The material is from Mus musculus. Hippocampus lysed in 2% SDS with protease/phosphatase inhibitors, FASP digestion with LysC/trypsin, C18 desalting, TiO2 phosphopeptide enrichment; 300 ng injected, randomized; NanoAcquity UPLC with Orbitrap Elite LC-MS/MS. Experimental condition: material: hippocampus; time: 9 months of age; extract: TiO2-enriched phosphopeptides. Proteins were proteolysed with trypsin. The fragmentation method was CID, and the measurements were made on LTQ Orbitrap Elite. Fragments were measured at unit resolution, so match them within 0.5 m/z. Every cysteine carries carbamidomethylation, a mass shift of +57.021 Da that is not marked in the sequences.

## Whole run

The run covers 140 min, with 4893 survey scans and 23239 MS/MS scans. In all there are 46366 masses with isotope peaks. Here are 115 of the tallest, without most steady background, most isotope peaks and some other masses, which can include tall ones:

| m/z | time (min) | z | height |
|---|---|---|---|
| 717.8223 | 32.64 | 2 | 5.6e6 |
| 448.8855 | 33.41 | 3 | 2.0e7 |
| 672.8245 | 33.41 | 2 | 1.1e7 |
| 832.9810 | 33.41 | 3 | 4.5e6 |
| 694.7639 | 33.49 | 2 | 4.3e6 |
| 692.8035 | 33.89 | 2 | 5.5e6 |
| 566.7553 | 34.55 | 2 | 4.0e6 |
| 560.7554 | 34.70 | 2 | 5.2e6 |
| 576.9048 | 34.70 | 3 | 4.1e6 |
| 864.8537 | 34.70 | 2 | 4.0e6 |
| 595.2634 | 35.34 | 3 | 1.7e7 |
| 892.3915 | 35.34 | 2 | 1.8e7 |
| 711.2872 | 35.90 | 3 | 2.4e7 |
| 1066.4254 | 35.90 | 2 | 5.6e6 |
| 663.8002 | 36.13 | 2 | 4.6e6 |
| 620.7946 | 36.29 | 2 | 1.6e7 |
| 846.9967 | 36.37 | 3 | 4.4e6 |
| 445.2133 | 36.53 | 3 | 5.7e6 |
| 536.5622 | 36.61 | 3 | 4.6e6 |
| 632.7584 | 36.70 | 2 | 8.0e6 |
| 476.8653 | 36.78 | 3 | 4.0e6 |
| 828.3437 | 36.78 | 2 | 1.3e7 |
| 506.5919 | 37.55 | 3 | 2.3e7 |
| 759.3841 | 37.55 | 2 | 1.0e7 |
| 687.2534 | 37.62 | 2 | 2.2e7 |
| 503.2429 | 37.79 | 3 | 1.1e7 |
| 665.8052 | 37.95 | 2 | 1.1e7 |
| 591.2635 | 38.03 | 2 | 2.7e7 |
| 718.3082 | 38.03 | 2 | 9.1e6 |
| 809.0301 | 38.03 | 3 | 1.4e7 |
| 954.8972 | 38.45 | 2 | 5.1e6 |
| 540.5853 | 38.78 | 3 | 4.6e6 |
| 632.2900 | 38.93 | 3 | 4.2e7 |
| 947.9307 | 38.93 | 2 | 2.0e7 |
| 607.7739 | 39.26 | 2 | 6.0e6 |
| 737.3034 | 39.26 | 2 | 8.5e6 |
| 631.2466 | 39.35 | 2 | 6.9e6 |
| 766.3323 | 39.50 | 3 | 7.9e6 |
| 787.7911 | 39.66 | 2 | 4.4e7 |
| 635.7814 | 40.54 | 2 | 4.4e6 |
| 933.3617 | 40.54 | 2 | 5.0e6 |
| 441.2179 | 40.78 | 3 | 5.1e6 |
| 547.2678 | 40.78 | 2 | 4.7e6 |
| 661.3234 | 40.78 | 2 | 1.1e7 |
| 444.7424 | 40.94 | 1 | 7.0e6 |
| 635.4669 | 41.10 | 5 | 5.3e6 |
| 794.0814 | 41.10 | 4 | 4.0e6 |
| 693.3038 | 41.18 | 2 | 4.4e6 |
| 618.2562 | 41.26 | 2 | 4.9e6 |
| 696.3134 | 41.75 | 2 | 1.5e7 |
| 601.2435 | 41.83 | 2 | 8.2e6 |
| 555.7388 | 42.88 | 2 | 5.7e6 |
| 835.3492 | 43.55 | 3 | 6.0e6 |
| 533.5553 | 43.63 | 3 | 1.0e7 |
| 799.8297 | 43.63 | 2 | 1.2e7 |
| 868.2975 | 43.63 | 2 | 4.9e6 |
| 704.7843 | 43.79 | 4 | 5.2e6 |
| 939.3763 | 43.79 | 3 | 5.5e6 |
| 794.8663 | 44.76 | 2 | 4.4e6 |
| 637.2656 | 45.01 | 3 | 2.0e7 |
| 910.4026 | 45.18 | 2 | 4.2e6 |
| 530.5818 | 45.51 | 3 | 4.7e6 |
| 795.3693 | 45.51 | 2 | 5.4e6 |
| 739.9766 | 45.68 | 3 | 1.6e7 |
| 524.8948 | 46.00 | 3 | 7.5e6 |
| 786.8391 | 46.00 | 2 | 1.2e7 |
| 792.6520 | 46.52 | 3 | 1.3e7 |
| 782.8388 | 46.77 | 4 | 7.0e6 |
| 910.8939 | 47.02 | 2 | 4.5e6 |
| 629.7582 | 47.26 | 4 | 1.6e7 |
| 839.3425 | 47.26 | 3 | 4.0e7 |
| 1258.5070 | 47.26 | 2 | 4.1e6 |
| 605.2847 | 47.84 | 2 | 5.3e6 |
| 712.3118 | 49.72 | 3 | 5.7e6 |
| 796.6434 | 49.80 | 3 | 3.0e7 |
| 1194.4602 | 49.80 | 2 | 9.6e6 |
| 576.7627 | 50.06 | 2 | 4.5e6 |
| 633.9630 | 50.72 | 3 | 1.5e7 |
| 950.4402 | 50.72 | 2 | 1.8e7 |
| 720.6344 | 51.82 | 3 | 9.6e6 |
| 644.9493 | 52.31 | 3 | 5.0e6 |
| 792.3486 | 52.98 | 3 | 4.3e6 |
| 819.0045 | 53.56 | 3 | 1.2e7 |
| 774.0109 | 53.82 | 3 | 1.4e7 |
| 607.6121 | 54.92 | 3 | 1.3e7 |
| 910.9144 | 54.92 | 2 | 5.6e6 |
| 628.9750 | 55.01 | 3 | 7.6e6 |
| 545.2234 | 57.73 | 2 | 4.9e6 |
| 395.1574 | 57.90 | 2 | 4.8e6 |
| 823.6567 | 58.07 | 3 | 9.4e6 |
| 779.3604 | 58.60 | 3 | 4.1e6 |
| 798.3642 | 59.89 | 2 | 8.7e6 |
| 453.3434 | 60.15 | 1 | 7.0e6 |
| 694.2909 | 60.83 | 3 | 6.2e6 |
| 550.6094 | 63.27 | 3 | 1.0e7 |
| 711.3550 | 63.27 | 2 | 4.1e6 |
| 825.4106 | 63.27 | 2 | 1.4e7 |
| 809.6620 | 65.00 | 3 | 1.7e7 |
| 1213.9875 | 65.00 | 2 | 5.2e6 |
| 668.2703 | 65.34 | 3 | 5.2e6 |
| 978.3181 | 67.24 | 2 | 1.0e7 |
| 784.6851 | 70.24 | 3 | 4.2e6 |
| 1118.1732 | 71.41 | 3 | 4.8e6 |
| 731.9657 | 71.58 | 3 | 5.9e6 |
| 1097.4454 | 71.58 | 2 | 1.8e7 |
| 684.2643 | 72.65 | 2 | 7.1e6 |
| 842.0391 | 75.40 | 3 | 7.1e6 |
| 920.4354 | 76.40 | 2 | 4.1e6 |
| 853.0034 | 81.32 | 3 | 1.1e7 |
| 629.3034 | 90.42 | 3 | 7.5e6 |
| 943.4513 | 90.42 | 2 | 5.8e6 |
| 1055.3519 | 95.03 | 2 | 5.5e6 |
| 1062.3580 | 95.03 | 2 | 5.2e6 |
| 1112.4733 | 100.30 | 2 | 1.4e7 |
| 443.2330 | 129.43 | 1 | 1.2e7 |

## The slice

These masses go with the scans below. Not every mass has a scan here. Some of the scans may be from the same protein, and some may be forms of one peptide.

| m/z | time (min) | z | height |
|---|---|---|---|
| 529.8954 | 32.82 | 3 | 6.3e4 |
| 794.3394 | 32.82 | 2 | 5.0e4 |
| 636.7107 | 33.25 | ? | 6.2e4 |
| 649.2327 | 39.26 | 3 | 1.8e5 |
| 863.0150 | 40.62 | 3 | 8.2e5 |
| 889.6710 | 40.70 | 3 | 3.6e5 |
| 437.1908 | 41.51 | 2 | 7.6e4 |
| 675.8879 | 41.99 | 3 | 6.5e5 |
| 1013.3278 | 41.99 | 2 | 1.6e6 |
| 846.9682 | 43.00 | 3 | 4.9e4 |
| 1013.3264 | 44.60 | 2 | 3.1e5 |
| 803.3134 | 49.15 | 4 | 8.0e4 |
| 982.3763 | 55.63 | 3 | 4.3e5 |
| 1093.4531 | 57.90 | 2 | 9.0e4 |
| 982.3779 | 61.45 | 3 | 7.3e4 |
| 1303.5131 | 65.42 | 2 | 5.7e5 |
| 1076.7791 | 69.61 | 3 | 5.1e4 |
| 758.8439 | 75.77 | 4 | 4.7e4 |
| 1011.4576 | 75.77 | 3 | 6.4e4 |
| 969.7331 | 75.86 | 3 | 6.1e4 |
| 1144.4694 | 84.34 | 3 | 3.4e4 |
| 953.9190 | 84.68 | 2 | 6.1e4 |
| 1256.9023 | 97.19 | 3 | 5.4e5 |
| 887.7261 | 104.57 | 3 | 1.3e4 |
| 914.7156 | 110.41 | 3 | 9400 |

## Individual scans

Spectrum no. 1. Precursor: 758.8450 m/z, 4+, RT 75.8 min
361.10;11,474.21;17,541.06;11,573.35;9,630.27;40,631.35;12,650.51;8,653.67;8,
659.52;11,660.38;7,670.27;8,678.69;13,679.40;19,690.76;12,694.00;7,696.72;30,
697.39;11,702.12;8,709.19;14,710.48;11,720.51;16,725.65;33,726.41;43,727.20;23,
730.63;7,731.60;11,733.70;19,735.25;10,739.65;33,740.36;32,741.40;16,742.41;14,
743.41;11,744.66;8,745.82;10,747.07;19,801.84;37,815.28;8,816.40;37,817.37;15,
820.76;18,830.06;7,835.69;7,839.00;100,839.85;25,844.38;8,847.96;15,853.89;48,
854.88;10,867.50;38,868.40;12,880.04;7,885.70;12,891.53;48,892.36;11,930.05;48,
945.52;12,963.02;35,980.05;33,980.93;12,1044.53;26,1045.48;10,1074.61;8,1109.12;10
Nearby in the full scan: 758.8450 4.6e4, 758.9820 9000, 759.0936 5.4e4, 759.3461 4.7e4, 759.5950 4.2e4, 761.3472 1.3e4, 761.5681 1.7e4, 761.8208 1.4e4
ID: DSHS[Phospho]PEGSTATYHLLGPQEEGEGVLDVK
Confidence in the match: tentative, 40%
Other possibilities: DSHSPEGS[Phospho]TATYHLLGPQEEGEGVLDVK (doubtful, 25%); DSHSPEGSTATY[Phospho]HLLGPQEEGEGVLDVK (doubtful, 10%); DS[Phospho]HSPEGSTATYHLLGPQEEGEGVLDVK (doubtful, 10%); other (doubtful, 15%)
Assigned peaks (best match): 361.10 = y3, 474.21 = y4, 573.35 = y5, 630.27 = y6, 631.35 = y6 iso1, 650.51 = y12++, 653.67 = b18+++, 696.72 = b19+++, 725.65 = b13++, 735.25 = y14++, 739.65 = b20+++, 801.84 = b22+++, 816.40 = y8, 817.37 = y8 iso1, 830.06 = b15-H2O++, 839.00 = b15++, 853.89 = b24+++, 867.50 = b16++, 891.53 = b25+++, 930.05 = b26+++ or b27-H3PO4+++, 945.52 = y9, 963.02 = b27+++, 980.05 = b18++, 1044.53 = b19++, 1074.61 = y10, 1109.12 = b20++

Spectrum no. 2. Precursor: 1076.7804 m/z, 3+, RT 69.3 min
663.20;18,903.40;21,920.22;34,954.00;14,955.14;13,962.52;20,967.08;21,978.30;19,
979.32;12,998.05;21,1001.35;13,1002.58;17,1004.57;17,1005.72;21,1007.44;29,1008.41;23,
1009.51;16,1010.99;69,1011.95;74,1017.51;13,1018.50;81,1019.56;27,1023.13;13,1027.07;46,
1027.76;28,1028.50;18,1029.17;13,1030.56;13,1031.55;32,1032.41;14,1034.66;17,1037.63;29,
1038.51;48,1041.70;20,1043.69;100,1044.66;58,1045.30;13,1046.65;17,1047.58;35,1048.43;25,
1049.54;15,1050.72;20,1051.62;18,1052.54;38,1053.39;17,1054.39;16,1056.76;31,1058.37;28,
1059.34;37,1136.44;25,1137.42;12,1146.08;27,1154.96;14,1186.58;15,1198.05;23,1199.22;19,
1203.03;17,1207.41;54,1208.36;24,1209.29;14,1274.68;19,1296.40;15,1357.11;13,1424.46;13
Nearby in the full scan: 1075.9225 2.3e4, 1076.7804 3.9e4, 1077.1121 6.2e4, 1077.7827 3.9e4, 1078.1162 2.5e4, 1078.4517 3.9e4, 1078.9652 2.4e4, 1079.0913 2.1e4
ID: S[Phospho]APDGGDEETQEQLQDQIAESGSIEEEEK
Confidence in the match: fairly confident, 85%
Other possibilities: SAPDGGDEET[Phospho]QEQLQDQIAESGSIEEEEK (doubtful, 5%)
Assigned peaks (best match): 663.20 = y5, 903.40 = y16++ or y8-NH3, 920.22 = y8, 962.52 = b18-H3PO4++, 967.08 = y17++, 998.05 = b19-H3PO4++, 1007.44 = y9, 1008.41 = y9 iso1, 1031.55 = y18++, 1043.69 = precursor-H3PO4+++, 1136.44 = y10, 1137.42 = y10 iso1, 1146.08 = y20++ or b21-H2O++, 1154.96 = b21++, 1207.41 = y11, 1208.36 = y11 iso1, 1296.40 = b12, 1424.46 = b13

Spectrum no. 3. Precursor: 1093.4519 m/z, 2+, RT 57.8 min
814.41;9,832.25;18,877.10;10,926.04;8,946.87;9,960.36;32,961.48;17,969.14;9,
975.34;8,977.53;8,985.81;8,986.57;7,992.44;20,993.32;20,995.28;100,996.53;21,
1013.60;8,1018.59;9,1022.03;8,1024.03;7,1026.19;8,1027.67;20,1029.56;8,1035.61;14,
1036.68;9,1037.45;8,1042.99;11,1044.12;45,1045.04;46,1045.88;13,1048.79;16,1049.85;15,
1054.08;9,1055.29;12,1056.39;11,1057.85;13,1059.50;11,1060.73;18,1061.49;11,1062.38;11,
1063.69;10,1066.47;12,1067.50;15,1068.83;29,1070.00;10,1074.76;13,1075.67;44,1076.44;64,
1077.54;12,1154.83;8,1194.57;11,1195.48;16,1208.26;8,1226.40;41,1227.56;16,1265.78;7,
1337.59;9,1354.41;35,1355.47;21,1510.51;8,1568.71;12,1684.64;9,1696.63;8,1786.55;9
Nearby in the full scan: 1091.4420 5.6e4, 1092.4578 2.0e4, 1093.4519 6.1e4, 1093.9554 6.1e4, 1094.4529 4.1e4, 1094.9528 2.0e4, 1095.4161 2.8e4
ID: VSDVTSSGVQSFDEEEGDANN
Confidence in the match: fairly confident, 90%
Assigned peaks: 814.41 = b9-H2O, 832.25 = b9, 877.10 = y8, 960.36 = b10, 961.48 = b10 iso1, 975.34 = y9-NH3, 1029.56 = b11-H2O, 1194.57 = b12, 1226.40 = y11, 1227.56 = y11 iso1, 1354.41 = y12, 1355.47 = y12 iso1, 1510.51 = y14, 1684.64 = y16, 1696.63 = b16

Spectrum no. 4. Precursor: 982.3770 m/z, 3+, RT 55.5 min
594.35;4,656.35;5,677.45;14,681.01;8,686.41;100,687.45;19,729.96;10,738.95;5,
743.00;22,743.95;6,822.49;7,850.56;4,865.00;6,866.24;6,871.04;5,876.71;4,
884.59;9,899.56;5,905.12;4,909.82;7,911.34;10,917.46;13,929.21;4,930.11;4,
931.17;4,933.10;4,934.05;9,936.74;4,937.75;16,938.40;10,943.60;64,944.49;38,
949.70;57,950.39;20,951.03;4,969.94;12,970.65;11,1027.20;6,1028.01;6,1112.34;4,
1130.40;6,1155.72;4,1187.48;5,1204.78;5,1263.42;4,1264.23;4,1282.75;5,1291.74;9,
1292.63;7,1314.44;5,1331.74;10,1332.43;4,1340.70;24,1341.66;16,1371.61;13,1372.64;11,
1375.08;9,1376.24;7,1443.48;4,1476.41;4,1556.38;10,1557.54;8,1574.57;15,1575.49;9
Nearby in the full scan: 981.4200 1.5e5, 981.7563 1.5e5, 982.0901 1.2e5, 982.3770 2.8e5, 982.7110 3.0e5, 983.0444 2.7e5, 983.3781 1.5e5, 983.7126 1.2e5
ID: S[Phospho]RTLS[Phospho]QSSES[Phospho]GTLPSGPPGHTM[Oxidation]EVSC
Confidence in the match: doubtful, 10%
Other possibilities: SRTLSQS[Phospho]S[Phospho]ES[Phospho]GTLPSGPPGHTM[Oxidation]EVSC (doubtful, 5%); SRT[Phospho]LS[Phospho]QSSES[Phospho]GTLPSGPPGHTM[Oxidation]EVSC (doubtful, 5%); S[Phospho]RTLS[Phospho]QSS[Phospho]ESGTLPSGPPGHTM[Oxidation]EVSC (doubtful, 5%); other (leaning, 75%)
Assigned peaks (best match): 594.35 = y11++, 677.45 = y13-H2O++, 686.41 = y13++, 738.95 = b13-H3PO4++, 743.00 = y14++, 949.70 = precursor-H3PO4+++, 969.94 = y18++, 1130.40 = y10, 1155.72 = y22-H3PO4++, 1187.48 = y11, 1291.74 = b24-H3PO4++, 1331.74 = b24-H2O++, 1340.70 = b24++ or y25-H3PO4++, 1371.61 = y13, 1372.64 = y13 iso1, 1375.08 = b25-H2O++, 1443.48 = b12-H2O, 1574.57 = b13, 1575.49 = b13 iso1

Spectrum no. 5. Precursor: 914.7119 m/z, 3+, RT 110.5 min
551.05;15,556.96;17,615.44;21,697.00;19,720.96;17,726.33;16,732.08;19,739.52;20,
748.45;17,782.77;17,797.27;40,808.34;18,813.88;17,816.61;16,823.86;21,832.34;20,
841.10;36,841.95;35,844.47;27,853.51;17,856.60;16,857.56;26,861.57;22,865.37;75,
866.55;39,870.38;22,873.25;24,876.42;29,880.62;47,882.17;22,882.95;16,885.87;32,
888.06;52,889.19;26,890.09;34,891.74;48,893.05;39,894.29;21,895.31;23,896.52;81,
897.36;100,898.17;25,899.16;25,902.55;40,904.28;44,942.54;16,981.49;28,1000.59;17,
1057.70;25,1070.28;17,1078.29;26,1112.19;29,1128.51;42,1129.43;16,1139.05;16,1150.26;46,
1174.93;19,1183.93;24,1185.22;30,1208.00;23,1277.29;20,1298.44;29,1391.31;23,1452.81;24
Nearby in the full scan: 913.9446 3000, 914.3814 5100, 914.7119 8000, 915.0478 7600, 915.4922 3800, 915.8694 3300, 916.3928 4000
ID: EGS[Phospho]PGSGSS[Phospho]PFQLMASSEEDIIDLK as its M+1 isotope
Confidence in the match: doubtful, 35%
Other possibilities: EGS[Phospho]PGS[Phospho]GSSPFQLMASSEEDIIDLK as its M+1 isotope (doubtful, 15%); EGS[Phospho]PGSGS[Phospho]SPFQLMASSEEDIIDLK as its M+1 isotope (doubtful, 10%); EGSPGS[Phospho]GSS[Phospho]PFQLMASSEEDIIDLK as its M+1 isotope (doubtful, 10%); other (doubtful, 30%)
Assigned peaks (best match): 748.45 = b15-H3PO4++, 797.27 = b15++, 808.34 = b9-H3PO4, 841.10 = b16++, 870.38 = y15++, 1150.26 = b11, 1183.93 = b22++, 1391.31 = b13

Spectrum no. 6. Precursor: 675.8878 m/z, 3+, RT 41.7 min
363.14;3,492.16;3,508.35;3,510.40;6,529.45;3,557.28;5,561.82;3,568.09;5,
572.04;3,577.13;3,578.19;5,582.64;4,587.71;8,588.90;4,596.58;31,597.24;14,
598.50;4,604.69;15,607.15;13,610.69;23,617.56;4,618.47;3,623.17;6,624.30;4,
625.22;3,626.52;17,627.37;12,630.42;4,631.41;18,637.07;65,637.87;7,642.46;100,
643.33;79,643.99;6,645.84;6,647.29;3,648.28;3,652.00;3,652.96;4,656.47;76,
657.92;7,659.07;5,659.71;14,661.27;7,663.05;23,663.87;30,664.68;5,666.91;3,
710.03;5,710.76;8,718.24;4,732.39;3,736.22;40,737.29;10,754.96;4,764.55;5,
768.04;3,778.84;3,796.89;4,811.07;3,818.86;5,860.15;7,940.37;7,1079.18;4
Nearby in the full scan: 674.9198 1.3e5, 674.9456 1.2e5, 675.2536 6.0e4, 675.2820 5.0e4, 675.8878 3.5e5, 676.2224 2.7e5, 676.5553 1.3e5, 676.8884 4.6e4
ID: ES[Phospho]S[Phospho]ESTNT[Phospho]TIEDEDTK
Confidence in the match: doubtful, 10%
Other possibilities: ESS[Phospho]ESTNT[Phospho]T[Phospho]IEDEDTK (doubtful, 10%); ESS[Phospho]ES[Phospho]TNT[Phospho]TIEDEDTK (doubtful, 10%); ES[Phospho]SESTNT[Phospho]T[Phospho]IEDEDTK (doubtful, 10%); other (tentative, 60%)
Assigned peaks (best match): 363.14 = y3, 492.16 = y4, 596.58 = b10-H3PO4++, 607.15 = y5, 637.07 = b10-H2O++, 736.22 = y6, 737.29 = y6 iso1

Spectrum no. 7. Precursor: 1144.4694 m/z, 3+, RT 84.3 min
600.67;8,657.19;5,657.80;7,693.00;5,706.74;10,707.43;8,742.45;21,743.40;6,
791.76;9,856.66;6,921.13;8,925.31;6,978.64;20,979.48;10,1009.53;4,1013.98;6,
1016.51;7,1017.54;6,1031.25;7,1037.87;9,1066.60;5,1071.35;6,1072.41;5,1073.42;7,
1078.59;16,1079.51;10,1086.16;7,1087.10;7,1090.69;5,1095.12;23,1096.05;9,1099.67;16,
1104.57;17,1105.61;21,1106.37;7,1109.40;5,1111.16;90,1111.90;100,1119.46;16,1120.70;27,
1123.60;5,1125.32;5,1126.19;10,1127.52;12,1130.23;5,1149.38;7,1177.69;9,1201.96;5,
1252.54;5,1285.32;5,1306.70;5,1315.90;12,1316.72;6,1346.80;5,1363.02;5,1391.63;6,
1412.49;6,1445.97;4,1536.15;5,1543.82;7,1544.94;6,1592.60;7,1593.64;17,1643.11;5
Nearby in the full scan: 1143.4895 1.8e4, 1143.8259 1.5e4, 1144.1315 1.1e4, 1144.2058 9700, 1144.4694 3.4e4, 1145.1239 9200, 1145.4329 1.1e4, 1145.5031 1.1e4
ID: none found

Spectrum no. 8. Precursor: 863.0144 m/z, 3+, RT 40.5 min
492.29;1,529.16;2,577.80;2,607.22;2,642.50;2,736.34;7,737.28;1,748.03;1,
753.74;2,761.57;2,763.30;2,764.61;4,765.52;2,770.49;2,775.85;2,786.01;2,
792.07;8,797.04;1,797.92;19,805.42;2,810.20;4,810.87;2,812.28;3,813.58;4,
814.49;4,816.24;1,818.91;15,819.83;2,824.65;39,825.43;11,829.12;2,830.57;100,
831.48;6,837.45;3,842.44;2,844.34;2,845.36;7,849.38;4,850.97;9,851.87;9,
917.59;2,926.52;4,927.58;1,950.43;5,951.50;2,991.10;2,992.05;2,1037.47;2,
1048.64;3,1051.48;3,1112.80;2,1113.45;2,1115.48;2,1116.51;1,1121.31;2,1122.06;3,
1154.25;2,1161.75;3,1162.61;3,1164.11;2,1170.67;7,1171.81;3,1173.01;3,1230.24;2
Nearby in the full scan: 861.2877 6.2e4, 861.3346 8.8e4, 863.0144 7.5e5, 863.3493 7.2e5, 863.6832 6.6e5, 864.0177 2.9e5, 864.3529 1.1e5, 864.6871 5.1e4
ID: KNDGVKESS[Phospho]ES[Phospho]TNTTIEDEDTK
Confidence in the match: doubtful, 35%
Other possibilities: KNDGVKES[Phospho]SES[Phospho]TNTTIEDEDTK (doubtful, 25%); KNDGVKESS[Phospho]EST[Phospho]NTTIEDEDTK (doubtful, 15%); KNDGVKES[Phospho]SEST[Phospho]NTTIEDEDTK (doubtful, 10%); other (doubtful, 15%)
Assigned peaks (best match): 607.22 = y5, 736.34 = y6, 737.28 = y6 iso1, 770.49 = b14-H3PO4++, 830.57 = precursor-H3PO4+++, 849.38 = y7, 926.52 = b16++, 950.43 = y8, 951.50 = y8 iso1, 1048.64 = b18++, 1051.48 = y9, 1170.67 = b20++

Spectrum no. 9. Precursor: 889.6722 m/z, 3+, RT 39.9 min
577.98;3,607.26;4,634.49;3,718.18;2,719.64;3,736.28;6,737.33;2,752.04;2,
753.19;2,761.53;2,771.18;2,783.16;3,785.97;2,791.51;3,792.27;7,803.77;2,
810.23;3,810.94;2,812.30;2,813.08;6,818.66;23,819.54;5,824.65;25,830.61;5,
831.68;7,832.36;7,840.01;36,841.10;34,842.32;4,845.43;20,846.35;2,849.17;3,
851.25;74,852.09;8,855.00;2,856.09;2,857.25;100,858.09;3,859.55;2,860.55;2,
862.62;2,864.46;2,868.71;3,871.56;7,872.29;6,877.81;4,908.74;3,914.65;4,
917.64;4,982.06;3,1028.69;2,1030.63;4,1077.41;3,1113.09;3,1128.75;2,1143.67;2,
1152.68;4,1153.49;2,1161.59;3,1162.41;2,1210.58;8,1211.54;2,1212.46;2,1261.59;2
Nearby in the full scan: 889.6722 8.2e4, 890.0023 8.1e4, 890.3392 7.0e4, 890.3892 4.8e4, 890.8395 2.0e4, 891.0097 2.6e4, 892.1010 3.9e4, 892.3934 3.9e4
ID: KNDGVKESS[Phospho]ES[Phospho]TNT[Phospho]TIEDEDTK
Confidence in the match: doubtful, 20%
Other possibilities: KNDGVKESS[Phospho]EST[Phospho]NT[Phospho]TIEDEDTK (doubtful, 10%); KNDGVKESS[Phospho]ES[Phospho]T[Phospho]NTTIEDEDTK (doubtful, 10%); KNDGVKES[Phospho]SES[Phospho]TNT[Phospho]TIEDEDTK (doubtful, 10%); other (tentative, 50%)
Assigned peaks (best match): 607.26 = y5, 736.28 = y6, 737.33 = y6 iso1, 857.25 = precursor-H3PO4+++, 982.06 = b17-H3PO4++, 1161.59 = b20-H3PO4++

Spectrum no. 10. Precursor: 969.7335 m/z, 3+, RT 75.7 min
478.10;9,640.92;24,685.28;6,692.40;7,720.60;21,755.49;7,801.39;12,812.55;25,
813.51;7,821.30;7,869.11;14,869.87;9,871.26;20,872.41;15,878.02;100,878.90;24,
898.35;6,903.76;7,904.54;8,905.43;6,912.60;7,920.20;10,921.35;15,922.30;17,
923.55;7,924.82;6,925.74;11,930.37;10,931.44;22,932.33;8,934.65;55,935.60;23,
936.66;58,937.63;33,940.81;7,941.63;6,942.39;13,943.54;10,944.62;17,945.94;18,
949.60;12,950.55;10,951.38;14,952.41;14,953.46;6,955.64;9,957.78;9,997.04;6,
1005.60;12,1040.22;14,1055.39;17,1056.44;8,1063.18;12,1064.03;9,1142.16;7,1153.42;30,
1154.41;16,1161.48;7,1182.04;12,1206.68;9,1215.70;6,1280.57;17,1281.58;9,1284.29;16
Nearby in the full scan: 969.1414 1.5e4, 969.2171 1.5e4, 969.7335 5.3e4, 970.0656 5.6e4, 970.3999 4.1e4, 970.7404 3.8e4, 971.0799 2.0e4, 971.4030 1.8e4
ID: GAES[Phospho]AESADAAIMNNDPNFTETIDESK
Confidence in the match: tentative, 60%
Other possibilities: GAESAES[Phospho]ADAAIMNNDPNFTETIDESK (tentative, 40%)
Assigned peaks (best match): 478.10 = y4, 640.92 = y11++, 685.28 = b8-H3PO4, 692.40 = y6, 755.49 = y13++, 812.55 = y14++, 821.30 = y7, 871.26 = b10-H3PO4 or b18-H3PO4++, 878.02 = y15++, 898.35 = b9, 920.20 = b18++, 922.30 = y8, 934.65 = y16++, 936.66 = precursor-H3PO4+++, 942.39 = b11-H3PO4, 943.54 = b11-H3PO4 iso1, 944.62 = b19-H3PO4++, 1005.60 = y18++, 1040.22 = b11, 1055.39 = b12-H3PO4, 1056.44 = b12-H3PO4 iso1, 1063.18 = y19++, 1142.16 = y21++, 1153.42 = b12, 1154.41 = b12 iso1, 1206.68 = y22++ or b23-H2O++, 1215.70 = b23++, 1280.57 = y11, 1281.58 = y11 iso1, 1284.29 = b13

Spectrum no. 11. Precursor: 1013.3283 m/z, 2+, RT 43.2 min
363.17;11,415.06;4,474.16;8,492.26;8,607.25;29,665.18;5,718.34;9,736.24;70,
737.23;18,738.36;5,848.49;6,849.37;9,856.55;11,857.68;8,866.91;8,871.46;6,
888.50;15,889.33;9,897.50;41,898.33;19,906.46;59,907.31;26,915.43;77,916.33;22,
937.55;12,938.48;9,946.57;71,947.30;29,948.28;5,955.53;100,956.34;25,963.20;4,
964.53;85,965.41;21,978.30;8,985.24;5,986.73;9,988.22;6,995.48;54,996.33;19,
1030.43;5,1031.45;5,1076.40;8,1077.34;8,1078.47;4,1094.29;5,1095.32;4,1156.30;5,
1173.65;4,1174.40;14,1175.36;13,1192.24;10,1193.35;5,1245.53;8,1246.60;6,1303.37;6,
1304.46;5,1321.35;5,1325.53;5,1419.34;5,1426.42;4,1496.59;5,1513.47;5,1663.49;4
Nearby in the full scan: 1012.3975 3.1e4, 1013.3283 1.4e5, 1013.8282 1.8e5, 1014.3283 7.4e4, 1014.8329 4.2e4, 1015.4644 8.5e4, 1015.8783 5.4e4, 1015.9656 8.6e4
ID: ESS[Phospho]EST[Phospho]NTT[Phospho]IEDEDTK
Confidence in the match: doubtful, 30%
Other possibilities: ES[Phospho]SEST[Phospho]NTT[Phospho]IEDEDTK (doubtful, 25%); ESS[Phospho]ES[Phospho]TNTT[Phospho]IEDEDTK (doubtful, 15%); ES[Phospho]SES[Phospho]TNTT[Phospho]IEDEDTK (doubtful, 15%); other (doubtful, 15%)
Assigned peaks (best match): 363.17 = y3, 415.06 = b4-H3PO4, 474.16 = y4-H2O, 492.26 = y4, 607.25 = y5, 718.34 = y6-H2O, 736.24 = y6, 737.23 = y6 iso1, 849.37 = y7, 856.55 = y14-H3PO4++, 964.53 = precursor-H3PO4++, 978.30 = b8-H2O, 1030.43 = y8, 1192.24 = b10-H3PO4, 1193.35 = b10-H3PO4 iso1, 1245.53 = y10, 1246.60 = y10 iso1, 1321.35 = b11-H3PO4, 1419.34 = b11, 1426.42 = y11, 1496.59 = y12-NH3, 1513.47 = y12, 1663.49 = b13

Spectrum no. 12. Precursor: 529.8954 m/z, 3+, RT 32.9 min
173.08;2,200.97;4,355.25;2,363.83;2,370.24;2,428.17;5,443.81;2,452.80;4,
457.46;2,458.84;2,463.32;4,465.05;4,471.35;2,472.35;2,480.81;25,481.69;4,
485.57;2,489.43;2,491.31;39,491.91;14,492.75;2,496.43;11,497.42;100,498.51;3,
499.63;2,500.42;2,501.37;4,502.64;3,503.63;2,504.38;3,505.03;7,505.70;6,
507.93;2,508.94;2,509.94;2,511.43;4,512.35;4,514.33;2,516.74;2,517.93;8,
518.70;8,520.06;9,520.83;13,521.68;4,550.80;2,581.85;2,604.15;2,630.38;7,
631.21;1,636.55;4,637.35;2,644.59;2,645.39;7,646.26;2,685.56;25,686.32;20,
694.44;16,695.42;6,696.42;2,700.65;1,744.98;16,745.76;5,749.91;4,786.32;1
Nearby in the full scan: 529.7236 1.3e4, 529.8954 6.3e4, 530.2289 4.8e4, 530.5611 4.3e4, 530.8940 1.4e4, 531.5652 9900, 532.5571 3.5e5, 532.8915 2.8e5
ID: VTQCDEENGT[Phospho]VKK
Confidence in the match: confident, 99%
Assigned peaks: 428.17 = y7++, 491.31 = y12-H2O+++ or y12-NH3+++, 497.42 = precursor-H3PO4+++, 501.37 = y9-H3PO4++, 630.38 = y10++, 645.39 = y11-H3PO4++, 685.56 = y11-H2O++, 694.44 = y11++, 744.98 = y12++

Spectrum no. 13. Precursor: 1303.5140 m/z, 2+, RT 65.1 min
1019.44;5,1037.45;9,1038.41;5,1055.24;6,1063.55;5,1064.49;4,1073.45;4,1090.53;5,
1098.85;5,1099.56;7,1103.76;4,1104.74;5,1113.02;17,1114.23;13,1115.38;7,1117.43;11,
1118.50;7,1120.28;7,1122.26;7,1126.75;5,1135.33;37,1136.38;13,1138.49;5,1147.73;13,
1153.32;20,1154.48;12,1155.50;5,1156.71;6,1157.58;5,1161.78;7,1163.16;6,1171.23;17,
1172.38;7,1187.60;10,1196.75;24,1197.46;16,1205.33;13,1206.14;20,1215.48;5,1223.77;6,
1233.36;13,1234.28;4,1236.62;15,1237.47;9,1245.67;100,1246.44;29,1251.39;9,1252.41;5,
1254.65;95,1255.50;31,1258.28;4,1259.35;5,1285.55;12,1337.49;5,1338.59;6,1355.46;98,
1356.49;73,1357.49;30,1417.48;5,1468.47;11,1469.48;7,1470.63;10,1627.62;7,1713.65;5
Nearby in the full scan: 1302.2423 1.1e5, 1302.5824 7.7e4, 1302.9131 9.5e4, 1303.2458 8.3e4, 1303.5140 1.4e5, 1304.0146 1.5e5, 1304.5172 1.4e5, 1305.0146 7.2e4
ID: TLS[Phospho]QSS[Phospho]ESGTLPSGPPGHTMEVSC
Confidence in the match: doubtful, 25%
Other possibilities: TLS[Phospho]QS[Phospho]SESGTLPSGPPGHTMEVSC (doubtful, 25%); TLS[Phospho]QSSES[Phospho]GTLPSGPPGHTMEVSC (doubtful, 10%); T[Phospho]LSQSS[Phospho]ESGTLPSGPPGHTMEVSC (doubtful, 5%); other (doubtful, 35%)
Assigned peaks (best match): 1113.02 = y21++, 1120.28 = b10-H2O, 1153.32 = b11-H3PO4 or y11-H2O, 1171.23 = y11, 1172.38 = y11 iso1, 1233.36 = b11-H2O, 1251.39 = b11, 1252.41 = b11 iso1, 1254.65 = precursor-H3PO4++, 1258.28 = y12, 1355.46 = y13, 1356.49 = y13 iso1, 1417.48 = b13-H2O, 1468.47 = y14, 1469.48 = y14 iso1, 1713.65 = y17

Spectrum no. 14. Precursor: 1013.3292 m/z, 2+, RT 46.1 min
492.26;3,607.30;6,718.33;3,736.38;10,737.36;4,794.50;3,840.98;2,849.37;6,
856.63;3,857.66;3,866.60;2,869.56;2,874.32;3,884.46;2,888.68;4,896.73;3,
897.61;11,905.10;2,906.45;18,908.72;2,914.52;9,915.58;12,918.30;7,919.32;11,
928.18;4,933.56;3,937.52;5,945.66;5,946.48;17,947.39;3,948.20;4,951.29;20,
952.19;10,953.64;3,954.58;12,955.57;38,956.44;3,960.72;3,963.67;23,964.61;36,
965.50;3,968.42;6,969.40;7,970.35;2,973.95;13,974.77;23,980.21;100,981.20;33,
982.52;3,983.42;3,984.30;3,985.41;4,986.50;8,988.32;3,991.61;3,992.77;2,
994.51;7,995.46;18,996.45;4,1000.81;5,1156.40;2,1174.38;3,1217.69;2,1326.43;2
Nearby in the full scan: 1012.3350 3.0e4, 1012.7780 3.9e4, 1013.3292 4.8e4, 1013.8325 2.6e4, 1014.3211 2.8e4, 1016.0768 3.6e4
ID: no reliable match

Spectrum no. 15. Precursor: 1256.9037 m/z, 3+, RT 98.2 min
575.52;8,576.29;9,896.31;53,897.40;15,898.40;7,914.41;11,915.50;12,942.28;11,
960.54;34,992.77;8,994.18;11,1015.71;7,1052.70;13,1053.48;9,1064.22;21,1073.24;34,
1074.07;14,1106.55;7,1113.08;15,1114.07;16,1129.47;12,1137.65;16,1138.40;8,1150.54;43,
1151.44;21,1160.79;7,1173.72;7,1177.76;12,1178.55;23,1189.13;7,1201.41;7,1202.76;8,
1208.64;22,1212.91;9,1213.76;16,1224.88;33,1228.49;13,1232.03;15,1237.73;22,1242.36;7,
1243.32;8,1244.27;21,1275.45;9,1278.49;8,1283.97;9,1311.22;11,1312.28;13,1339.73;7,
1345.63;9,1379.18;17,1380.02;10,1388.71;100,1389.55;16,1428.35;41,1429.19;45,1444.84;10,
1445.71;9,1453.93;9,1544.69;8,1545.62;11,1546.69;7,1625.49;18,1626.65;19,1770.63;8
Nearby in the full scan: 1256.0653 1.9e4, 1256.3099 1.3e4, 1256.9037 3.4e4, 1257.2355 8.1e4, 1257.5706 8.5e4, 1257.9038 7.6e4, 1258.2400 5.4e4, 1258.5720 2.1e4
ID: EGSLGDELLPLGYAEPEPQEGAS[Phospho]AGAPS[Phospho]PTLELASR
Confidence in the match: tentative, 55%
Other possibilities: EGSLGDELLPLGYAEPEPQEGAS[Phospho]AGAPSPTLELAS[Phospho]R (doubtful, 25%); EGSLGDELLPLGYAEPEPQEGAS[Phospho]AGAPSPT[Phospho]LELASR (doubtful, 5%)
Assigned peaks (best match): 896.31 = b9-H2O, 897.40 = b9-H2O iso1, 914.41 = b9, 1015.71 = y20-H3PO4++, 1052.70 = y10-H3PO4, 1064.22 = y21-H3PO4++ or y20++, 1106.55 = b11-H2O, 1113.08 = y21++, 1150.54 = y10, 1151.44 = y10 iso1, 1177.76 = y22++, 1201.41 = b23-H2O++, 1212.91 = y23++, 1278.49 = y12, 1379.18 = y27-H3PO4++, 1428.35 = y27++, 1544.69 = b15, 1770.63 = b17

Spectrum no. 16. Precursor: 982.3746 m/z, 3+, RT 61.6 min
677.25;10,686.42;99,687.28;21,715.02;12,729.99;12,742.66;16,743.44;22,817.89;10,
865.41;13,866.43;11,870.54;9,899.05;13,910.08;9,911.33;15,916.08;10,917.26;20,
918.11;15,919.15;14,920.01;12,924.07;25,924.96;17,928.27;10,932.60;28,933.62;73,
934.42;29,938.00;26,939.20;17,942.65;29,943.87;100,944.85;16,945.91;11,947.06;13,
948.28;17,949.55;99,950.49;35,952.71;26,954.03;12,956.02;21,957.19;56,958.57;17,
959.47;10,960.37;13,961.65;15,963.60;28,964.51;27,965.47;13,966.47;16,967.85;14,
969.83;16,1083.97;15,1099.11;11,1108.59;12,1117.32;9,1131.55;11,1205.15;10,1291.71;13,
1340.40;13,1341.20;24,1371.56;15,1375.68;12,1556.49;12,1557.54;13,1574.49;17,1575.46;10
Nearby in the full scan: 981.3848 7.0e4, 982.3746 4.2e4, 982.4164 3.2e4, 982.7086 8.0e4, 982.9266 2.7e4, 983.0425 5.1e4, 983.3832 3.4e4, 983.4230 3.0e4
ID: no reliable match

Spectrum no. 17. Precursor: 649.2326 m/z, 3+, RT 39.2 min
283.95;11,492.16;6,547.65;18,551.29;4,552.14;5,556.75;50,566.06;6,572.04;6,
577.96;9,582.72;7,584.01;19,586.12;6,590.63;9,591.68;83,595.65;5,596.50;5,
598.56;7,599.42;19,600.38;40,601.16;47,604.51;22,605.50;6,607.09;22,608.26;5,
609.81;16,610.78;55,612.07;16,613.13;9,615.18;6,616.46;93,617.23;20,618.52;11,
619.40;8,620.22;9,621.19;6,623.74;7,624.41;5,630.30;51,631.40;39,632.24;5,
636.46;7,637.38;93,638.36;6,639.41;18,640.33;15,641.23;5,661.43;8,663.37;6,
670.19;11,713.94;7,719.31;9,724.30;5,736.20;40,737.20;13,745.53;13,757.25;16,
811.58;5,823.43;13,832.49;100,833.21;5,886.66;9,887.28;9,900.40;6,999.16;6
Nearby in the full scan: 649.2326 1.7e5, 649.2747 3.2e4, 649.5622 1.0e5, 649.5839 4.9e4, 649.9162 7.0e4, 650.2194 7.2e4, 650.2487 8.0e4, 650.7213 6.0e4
ID: ESSES[Phospho]TNT[Phospho]TIEDEDTK
Confidence in the match: doubtful, 20%
Other possibilities: ESSES[Phospho]TNTT[Phospho]IEDEDTK (doubtful, 15%); ESSEST[Phospho]NT[Phospho]TIEDEDTK (doubtful, 10%); ESSES[Phospho]T[Phospho]NTTIEDEDTK (doubtful, 10%); other (tentative, 45%)
Assigned peaks (best match): 492.16 = y4, 556.75 = b10-H3PO4++, 566.06 = y9++, 607.09 = y5, 608.26 = y5 iso1, 616.46 = precursor-H3PO4+++, 661.43 = b11-H2O++, 670.19 = b11++, 736.20 = y6, 737.20 = y6 iso1, 757.25 = y12++, 999.16 = b9-H3PO4

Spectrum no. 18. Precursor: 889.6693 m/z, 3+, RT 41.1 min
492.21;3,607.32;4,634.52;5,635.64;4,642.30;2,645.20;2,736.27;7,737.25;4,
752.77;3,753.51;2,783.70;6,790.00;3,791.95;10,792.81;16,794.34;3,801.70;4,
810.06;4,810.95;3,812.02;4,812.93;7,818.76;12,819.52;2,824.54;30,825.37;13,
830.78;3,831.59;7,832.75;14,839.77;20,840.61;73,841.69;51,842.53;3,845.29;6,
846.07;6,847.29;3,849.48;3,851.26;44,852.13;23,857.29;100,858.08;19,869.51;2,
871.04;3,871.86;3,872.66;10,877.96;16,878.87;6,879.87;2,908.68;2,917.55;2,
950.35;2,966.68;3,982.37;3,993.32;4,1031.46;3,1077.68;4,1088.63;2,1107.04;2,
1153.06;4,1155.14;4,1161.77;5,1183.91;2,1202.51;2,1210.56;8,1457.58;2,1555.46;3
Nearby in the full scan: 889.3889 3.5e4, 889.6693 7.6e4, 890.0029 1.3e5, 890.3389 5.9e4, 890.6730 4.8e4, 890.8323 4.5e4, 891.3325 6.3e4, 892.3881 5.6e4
ID: KNDGVKES[Phospho]S[Phospho]ES[Phospho]TNTTIEDEDTK
Confidence in the match: doubtful, 15%
Other possibilities: KNDGVKES[Phospho]S[Phospho]ESTNT[Phospho]TIEDEDTK (doubtful, 10%); KNDGVKES[Phospho]SES[Phospho]TNT[Phospho]TIEDEDTK (doubtful, 10%); KNDGVKESS[Phospho]ES[Phospho]TNT[Phospho]TIEDEDTK (doubtful, 10%); other (tentative, 55%)
Assigned peaks (best match): 492.21 = y4, 607.32 = y5, 642.30 = b6, 736.27 = y6, 737.25 = y6 iso1, 840.61 = b8-H3PO4, 841.69 = b8-H3PO4 iso1, 849.48 = y7, 857.29 = precursor-H3PO4+++, 917.55 = b16-H3PO4++, 950.35 = y8, 1088.63 = b18++, 1153.06 = b19++, 1161.77 = b20-H3PO4++, 1210.56 = b20++

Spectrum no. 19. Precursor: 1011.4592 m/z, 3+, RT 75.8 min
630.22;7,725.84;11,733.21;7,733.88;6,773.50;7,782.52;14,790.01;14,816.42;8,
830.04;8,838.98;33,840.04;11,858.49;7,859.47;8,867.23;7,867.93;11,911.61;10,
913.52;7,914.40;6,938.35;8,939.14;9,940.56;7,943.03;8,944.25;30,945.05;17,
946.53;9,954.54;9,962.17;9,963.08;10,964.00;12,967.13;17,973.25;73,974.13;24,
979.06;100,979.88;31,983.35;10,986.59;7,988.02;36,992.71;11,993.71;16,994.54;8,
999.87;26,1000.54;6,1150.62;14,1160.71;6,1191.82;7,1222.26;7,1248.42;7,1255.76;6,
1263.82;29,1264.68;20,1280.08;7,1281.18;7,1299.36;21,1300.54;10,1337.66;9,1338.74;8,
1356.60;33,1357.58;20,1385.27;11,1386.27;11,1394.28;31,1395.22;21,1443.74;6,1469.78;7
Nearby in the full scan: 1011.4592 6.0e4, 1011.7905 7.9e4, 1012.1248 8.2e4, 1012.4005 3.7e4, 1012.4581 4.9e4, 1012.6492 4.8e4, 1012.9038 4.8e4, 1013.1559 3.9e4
ID: DSHS[Phospho]PEGSTATYHLLGPQEEGEGVLDVK
Confidence in the match: tentative, 50%
Other possibilities: DSHSPEGS[Phospho]TATYHLLGPQEEGEGVLDVK (doubtful, 20%); DS[Phospho]HSPEGSTATYHLLGPQEEGEGVLDVK (doubtful, 15%); DSHSPEGSTAT[Phospho]YHLLGPQEEGEGVLDVK (doubtful, 5%)
Assigned peaks (best match): 630.22 = y6, 725.84 = b13++ or b21-H3PO4+++, 790.01 = b7, 816.42 = y8, 838.98 = b15++, 944.25 = y26+++, 973.25 = y27+++, 979.06 = precursor-H3PO4+++, 983.35 = y18-H2O++, 992.71 = y18++, 1150.62 = y22++, 1263.82 = y24++, 1280.08 = b24++, 1299.36 = y12, 1300.54 = y12 iso1, 1356.60 = y13, 1357.58 = y13 iso1, 1394.28 = b26++ or b27-H3PO4++, 1443.74 = b27++

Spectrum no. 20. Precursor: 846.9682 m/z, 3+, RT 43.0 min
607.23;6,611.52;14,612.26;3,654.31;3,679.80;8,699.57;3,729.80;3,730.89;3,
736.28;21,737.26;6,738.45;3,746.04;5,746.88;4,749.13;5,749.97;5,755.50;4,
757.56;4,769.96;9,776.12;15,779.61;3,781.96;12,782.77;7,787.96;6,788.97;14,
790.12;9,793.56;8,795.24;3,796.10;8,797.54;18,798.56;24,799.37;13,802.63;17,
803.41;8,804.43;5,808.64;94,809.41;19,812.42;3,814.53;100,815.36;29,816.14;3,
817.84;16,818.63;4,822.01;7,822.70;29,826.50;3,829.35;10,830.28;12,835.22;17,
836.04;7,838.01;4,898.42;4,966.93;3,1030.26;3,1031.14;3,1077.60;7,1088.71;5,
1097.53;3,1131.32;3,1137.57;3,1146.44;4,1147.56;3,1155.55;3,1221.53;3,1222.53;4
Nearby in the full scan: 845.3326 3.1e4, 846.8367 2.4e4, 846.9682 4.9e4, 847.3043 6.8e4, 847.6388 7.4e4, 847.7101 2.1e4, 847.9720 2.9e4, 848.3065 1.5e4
ID: NDGVKES[Phospho]SES[Phospho]TNT[Phospho]TIEDEDTK
Confidence in the match: doubtful, 20%
Other possibilities: NDGVKES[Phospho]SES[Phospho]TNTT[Phospho]IEDEDTK (doubtful, 10%); NDGVKES[Phospho]S[Phospho]ESTNT[Phospho]TIEDEDTK (doubtful, 10%); NDGVKESS[Phospho]ES[Phospho]TNT[Phospho]TIEDEDTK (doubtful, 10%); other (tentative, 50%)
Assigned peaks (best match): 607.23 = y5, 736.28 = y6, 737.26 = y6 iso1, 814.53 = precursor-H3PO4+++, 1097.53 = b19-H3PO4++, 1131.32 = y9, 1155.55 = y19++

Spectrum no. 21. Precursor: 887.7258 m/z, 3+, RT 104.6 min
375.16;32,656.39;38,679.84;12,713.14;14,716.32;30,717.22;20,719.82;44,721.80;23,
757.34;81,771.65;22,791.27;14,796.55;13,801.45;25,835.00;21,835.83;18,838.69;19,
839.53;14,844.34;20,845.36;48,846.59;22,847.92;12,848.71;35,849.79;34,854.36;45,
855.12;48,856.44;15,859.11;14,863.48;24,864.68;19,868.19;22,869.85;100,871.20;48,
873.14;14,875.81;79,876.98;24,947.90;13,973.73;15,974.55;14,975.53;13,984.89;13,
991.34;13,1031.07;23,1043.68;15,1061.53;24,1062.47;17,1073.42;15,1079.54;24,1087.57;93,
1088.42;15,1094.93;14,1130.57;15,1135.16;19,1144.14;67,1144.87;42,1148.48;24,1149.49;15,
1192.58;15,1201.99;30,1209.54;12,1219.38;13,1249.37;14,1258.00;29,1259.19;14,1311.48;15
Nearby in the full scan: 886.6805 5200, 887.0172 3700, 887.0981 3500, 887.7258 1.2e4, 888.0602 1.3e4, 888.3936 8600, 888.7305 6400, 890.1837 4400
ID: EGS[Phospho]PGSGSSPFQLMASSEEDIIDLK
Confidence in the match: tentative, 40%
Other possibilities: EGSPGSGSS[Phospho]PFQLMASSEEDIIDLK (doubtful, 25%); EGSPGSGS[Phospho]SPFQLMASSEEDIIDLK (doubtful, 15%); EGSPGS[Phospho]GSSPFQLMASSEEDIIDLK (doubtful, 10%)
Assigned peaks (best match): 375.16 = y3, 656.39 = b13++, 716.32 = y6, 721.80 = b14++, 757.34 = b15++, 796.55 = y14++, 844.34 = b17++, 845.36 = y7, 855.12 = precursor-H3PO4+++, 869.85 = y15++, 1031.07 = b20++, 1061.53 = y9, 1062.47 = y9 iso1, 1087.57 = b21++, 1094.93 = b22-H3PO4++, 1144.14 = b22++, 1148.48 = y10, 1149.49 = y10 iso1, 1192.58 = b23-H2O++, 1311.48 = b13

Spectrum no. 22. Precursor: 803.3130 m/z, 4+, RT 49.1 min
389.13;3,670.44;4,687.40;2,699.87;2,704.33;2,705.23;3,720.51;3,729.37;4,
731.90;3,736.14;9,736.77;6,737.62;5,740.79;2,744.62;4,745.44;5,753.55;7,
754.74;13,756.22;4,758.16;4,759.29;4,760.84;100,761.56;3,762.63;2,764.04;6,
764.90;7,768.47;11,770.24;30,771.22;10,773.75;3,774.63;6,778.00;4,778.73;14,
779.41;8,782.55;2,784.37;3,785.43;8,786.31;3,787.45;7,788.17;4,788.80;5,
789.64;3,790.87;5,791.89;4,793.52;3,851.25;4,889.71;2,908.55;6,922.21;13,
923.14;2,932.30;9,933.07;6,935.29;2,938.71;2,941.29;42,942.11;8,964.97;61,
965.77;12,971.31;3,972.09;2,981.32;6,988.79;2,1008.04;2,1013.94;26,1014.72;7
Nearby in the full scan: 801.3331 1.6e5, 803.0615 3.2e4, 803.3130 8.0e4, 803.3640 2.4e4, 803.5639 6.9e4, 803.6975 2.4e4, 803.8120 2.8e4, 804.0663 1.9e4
ID: no confident match

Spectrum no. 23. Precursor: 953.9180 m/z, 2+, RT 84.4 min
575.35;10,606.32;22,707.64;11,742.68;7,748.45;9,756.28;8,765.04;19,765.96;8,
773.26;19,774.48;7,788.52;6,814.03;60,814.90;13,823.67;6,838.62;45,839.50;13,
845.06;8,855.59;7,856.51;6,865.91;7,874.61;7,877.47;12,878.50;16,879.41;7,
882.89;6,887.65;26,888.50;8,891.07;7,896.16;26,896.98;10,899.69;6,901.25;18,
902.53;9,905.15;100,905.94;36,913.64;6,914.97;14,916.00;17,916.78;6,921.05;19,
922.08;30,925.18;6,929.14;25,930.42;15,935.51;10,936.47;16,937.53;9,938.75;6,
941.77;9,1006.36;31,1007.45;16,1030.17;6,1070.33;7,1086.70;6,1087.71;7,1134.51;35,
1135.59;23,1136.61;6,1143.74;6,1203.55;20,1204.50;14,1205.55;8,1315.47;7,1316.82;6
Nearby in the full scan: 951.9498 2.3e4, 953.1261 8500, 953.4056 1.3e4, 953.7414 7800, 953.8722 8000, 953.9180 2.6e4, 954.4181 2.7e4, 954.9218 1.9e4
ID: FLALM[Oxidation]REEGAS[Phospho]PLDFD
Confidence in the match: confident, 99%
Assigned peaks: 606.32 = y5, 748.45 = b6, 765.04 = b14-H3PO4++, 773.26 = y6, 814.03 = b14++, 838.62 = b15-H3PO4++, 877.47 = b7, 901.25 = y8, 905.15 = precursor-H3PO4++, 1006.36 = b8, 1007.45 = b8 iso1, 1134.51 = b10, 1135.59 = b10 iso1, 1203.55 = b11-H3PO4, 1204.50 = b11-H3PO4 iso1, 1315.47 = y11

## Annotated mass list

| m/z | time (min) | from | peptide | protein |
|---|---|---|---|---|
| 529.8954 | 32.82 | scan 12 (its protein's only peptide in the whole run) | VTQCDEENGT[Phospho]VKK | Rasgef1a (rests on one peptide) |
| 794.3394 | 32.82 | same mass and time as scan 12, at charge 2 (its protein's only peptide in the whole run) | VTQCDEENGT[Phospho]VKK | Rasgef1a (rests on one peptide) |
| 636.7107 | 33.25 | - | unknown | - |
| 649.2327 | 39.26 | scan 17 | ESSES[Phospho]TNT[Phospho]TIEDEDTK (only a guess) | Camk2a, if the peptide is right |
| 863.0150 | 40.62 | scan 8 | KNDGVKESS[Phospho]ES[Phospho]TNTTIEDEDTK (only a guess) | Camk2a, if the peptide is right |
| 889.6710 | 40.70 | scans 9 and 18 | KNDGVKESS[Phospho]ES[Phospho]TNT[Phospho]TIEDEDTK (only a guess) | Camk2a, if the peptide is right |
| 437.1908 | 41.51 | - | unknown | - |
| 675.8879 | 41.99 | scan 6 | ES[Phospho]S[Phospho]ESTNT[Phospho]TIEDEDTK (only a guess) | Camk2a, if the peptide is right |
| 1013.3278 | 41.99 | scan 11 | ESS[Phospho]EST[Phospho]NTT[Phospho]IEDEDTK (site uncertain) | Camk2a |
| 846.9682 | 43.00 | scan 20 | NDGVKES[Phospho]SES[Phospho]TNT[Phospho]TIEDEDTK (only a guess) | Camk2a, if the peptide is right |
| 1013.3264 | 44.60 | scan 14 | unknown | - |
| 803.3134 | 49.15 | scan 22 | unknown | - |
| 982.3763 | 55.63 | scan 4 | S[Phospho]RTLS[Phospho]QSSES[Phospho]GTLPSGPPGHTM[Oxidation]EVSC (only a guess) | Ndrg2, if the peptide is right |
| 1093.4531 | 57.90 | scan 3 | VSDVTSSGVQSFDEEEGDANN | Fam131b |
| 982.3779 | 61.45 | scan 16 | unknown | - |
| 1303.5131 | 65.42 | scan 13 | TLS[Phospho]QSS[Phospho]ESGTLPSGPPGHTMEVSC (only a guess) | Ndrg2, if the peptide is right |
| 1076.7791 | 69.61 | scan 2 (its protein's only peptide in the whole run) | S[Phospho]APDGGDEETQEQLQDQIAESGSIEEEEK (site uncertain) | Wdfy3 (rests on one peptide) |
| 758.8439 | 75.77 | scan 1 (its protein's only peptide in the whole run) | DSHS[Phospho]PEGSTATYHLLGPQEEGEGVLDVK (site uncertain) | Pex14 (rests on one peptide) |
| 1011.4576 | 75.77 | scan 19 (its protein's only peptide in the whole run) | DSHS[Phospho]PEGSTATYHLLGPQEEGEGVLDVK (site uncertain) | Pex14 (rests on one peptide) |
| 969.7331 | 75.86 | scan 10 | GAES[Phospho]AESADAAIMNNDPNFTETIDESK (site uncertain) | Cntnap2 |
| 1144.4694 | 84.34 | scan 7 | unknown | - |
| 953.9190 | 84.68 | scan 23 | FLALM[Oxidation]REEGAS[Phospho]PLDFD | Nsf |
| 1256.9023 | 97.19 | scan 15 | EGSLGDELLPLGYAEPEPQEGAS[Phospho]AGAPS[Phospho]PTLELASR (site uncertain) | Kctd12 |
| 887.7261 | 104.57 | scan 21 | EGS[Phospho]PGSGSSPFQLMASSEEDIIDLK (site uncertain) | Garnl3 |
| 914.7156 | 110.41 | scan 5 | EGS[Phospho]PGSGSS[Phospho]PFQLMASSEEDIIDLK as its M+1 isotope (only a guess) | Garnl3, if the peptide is right |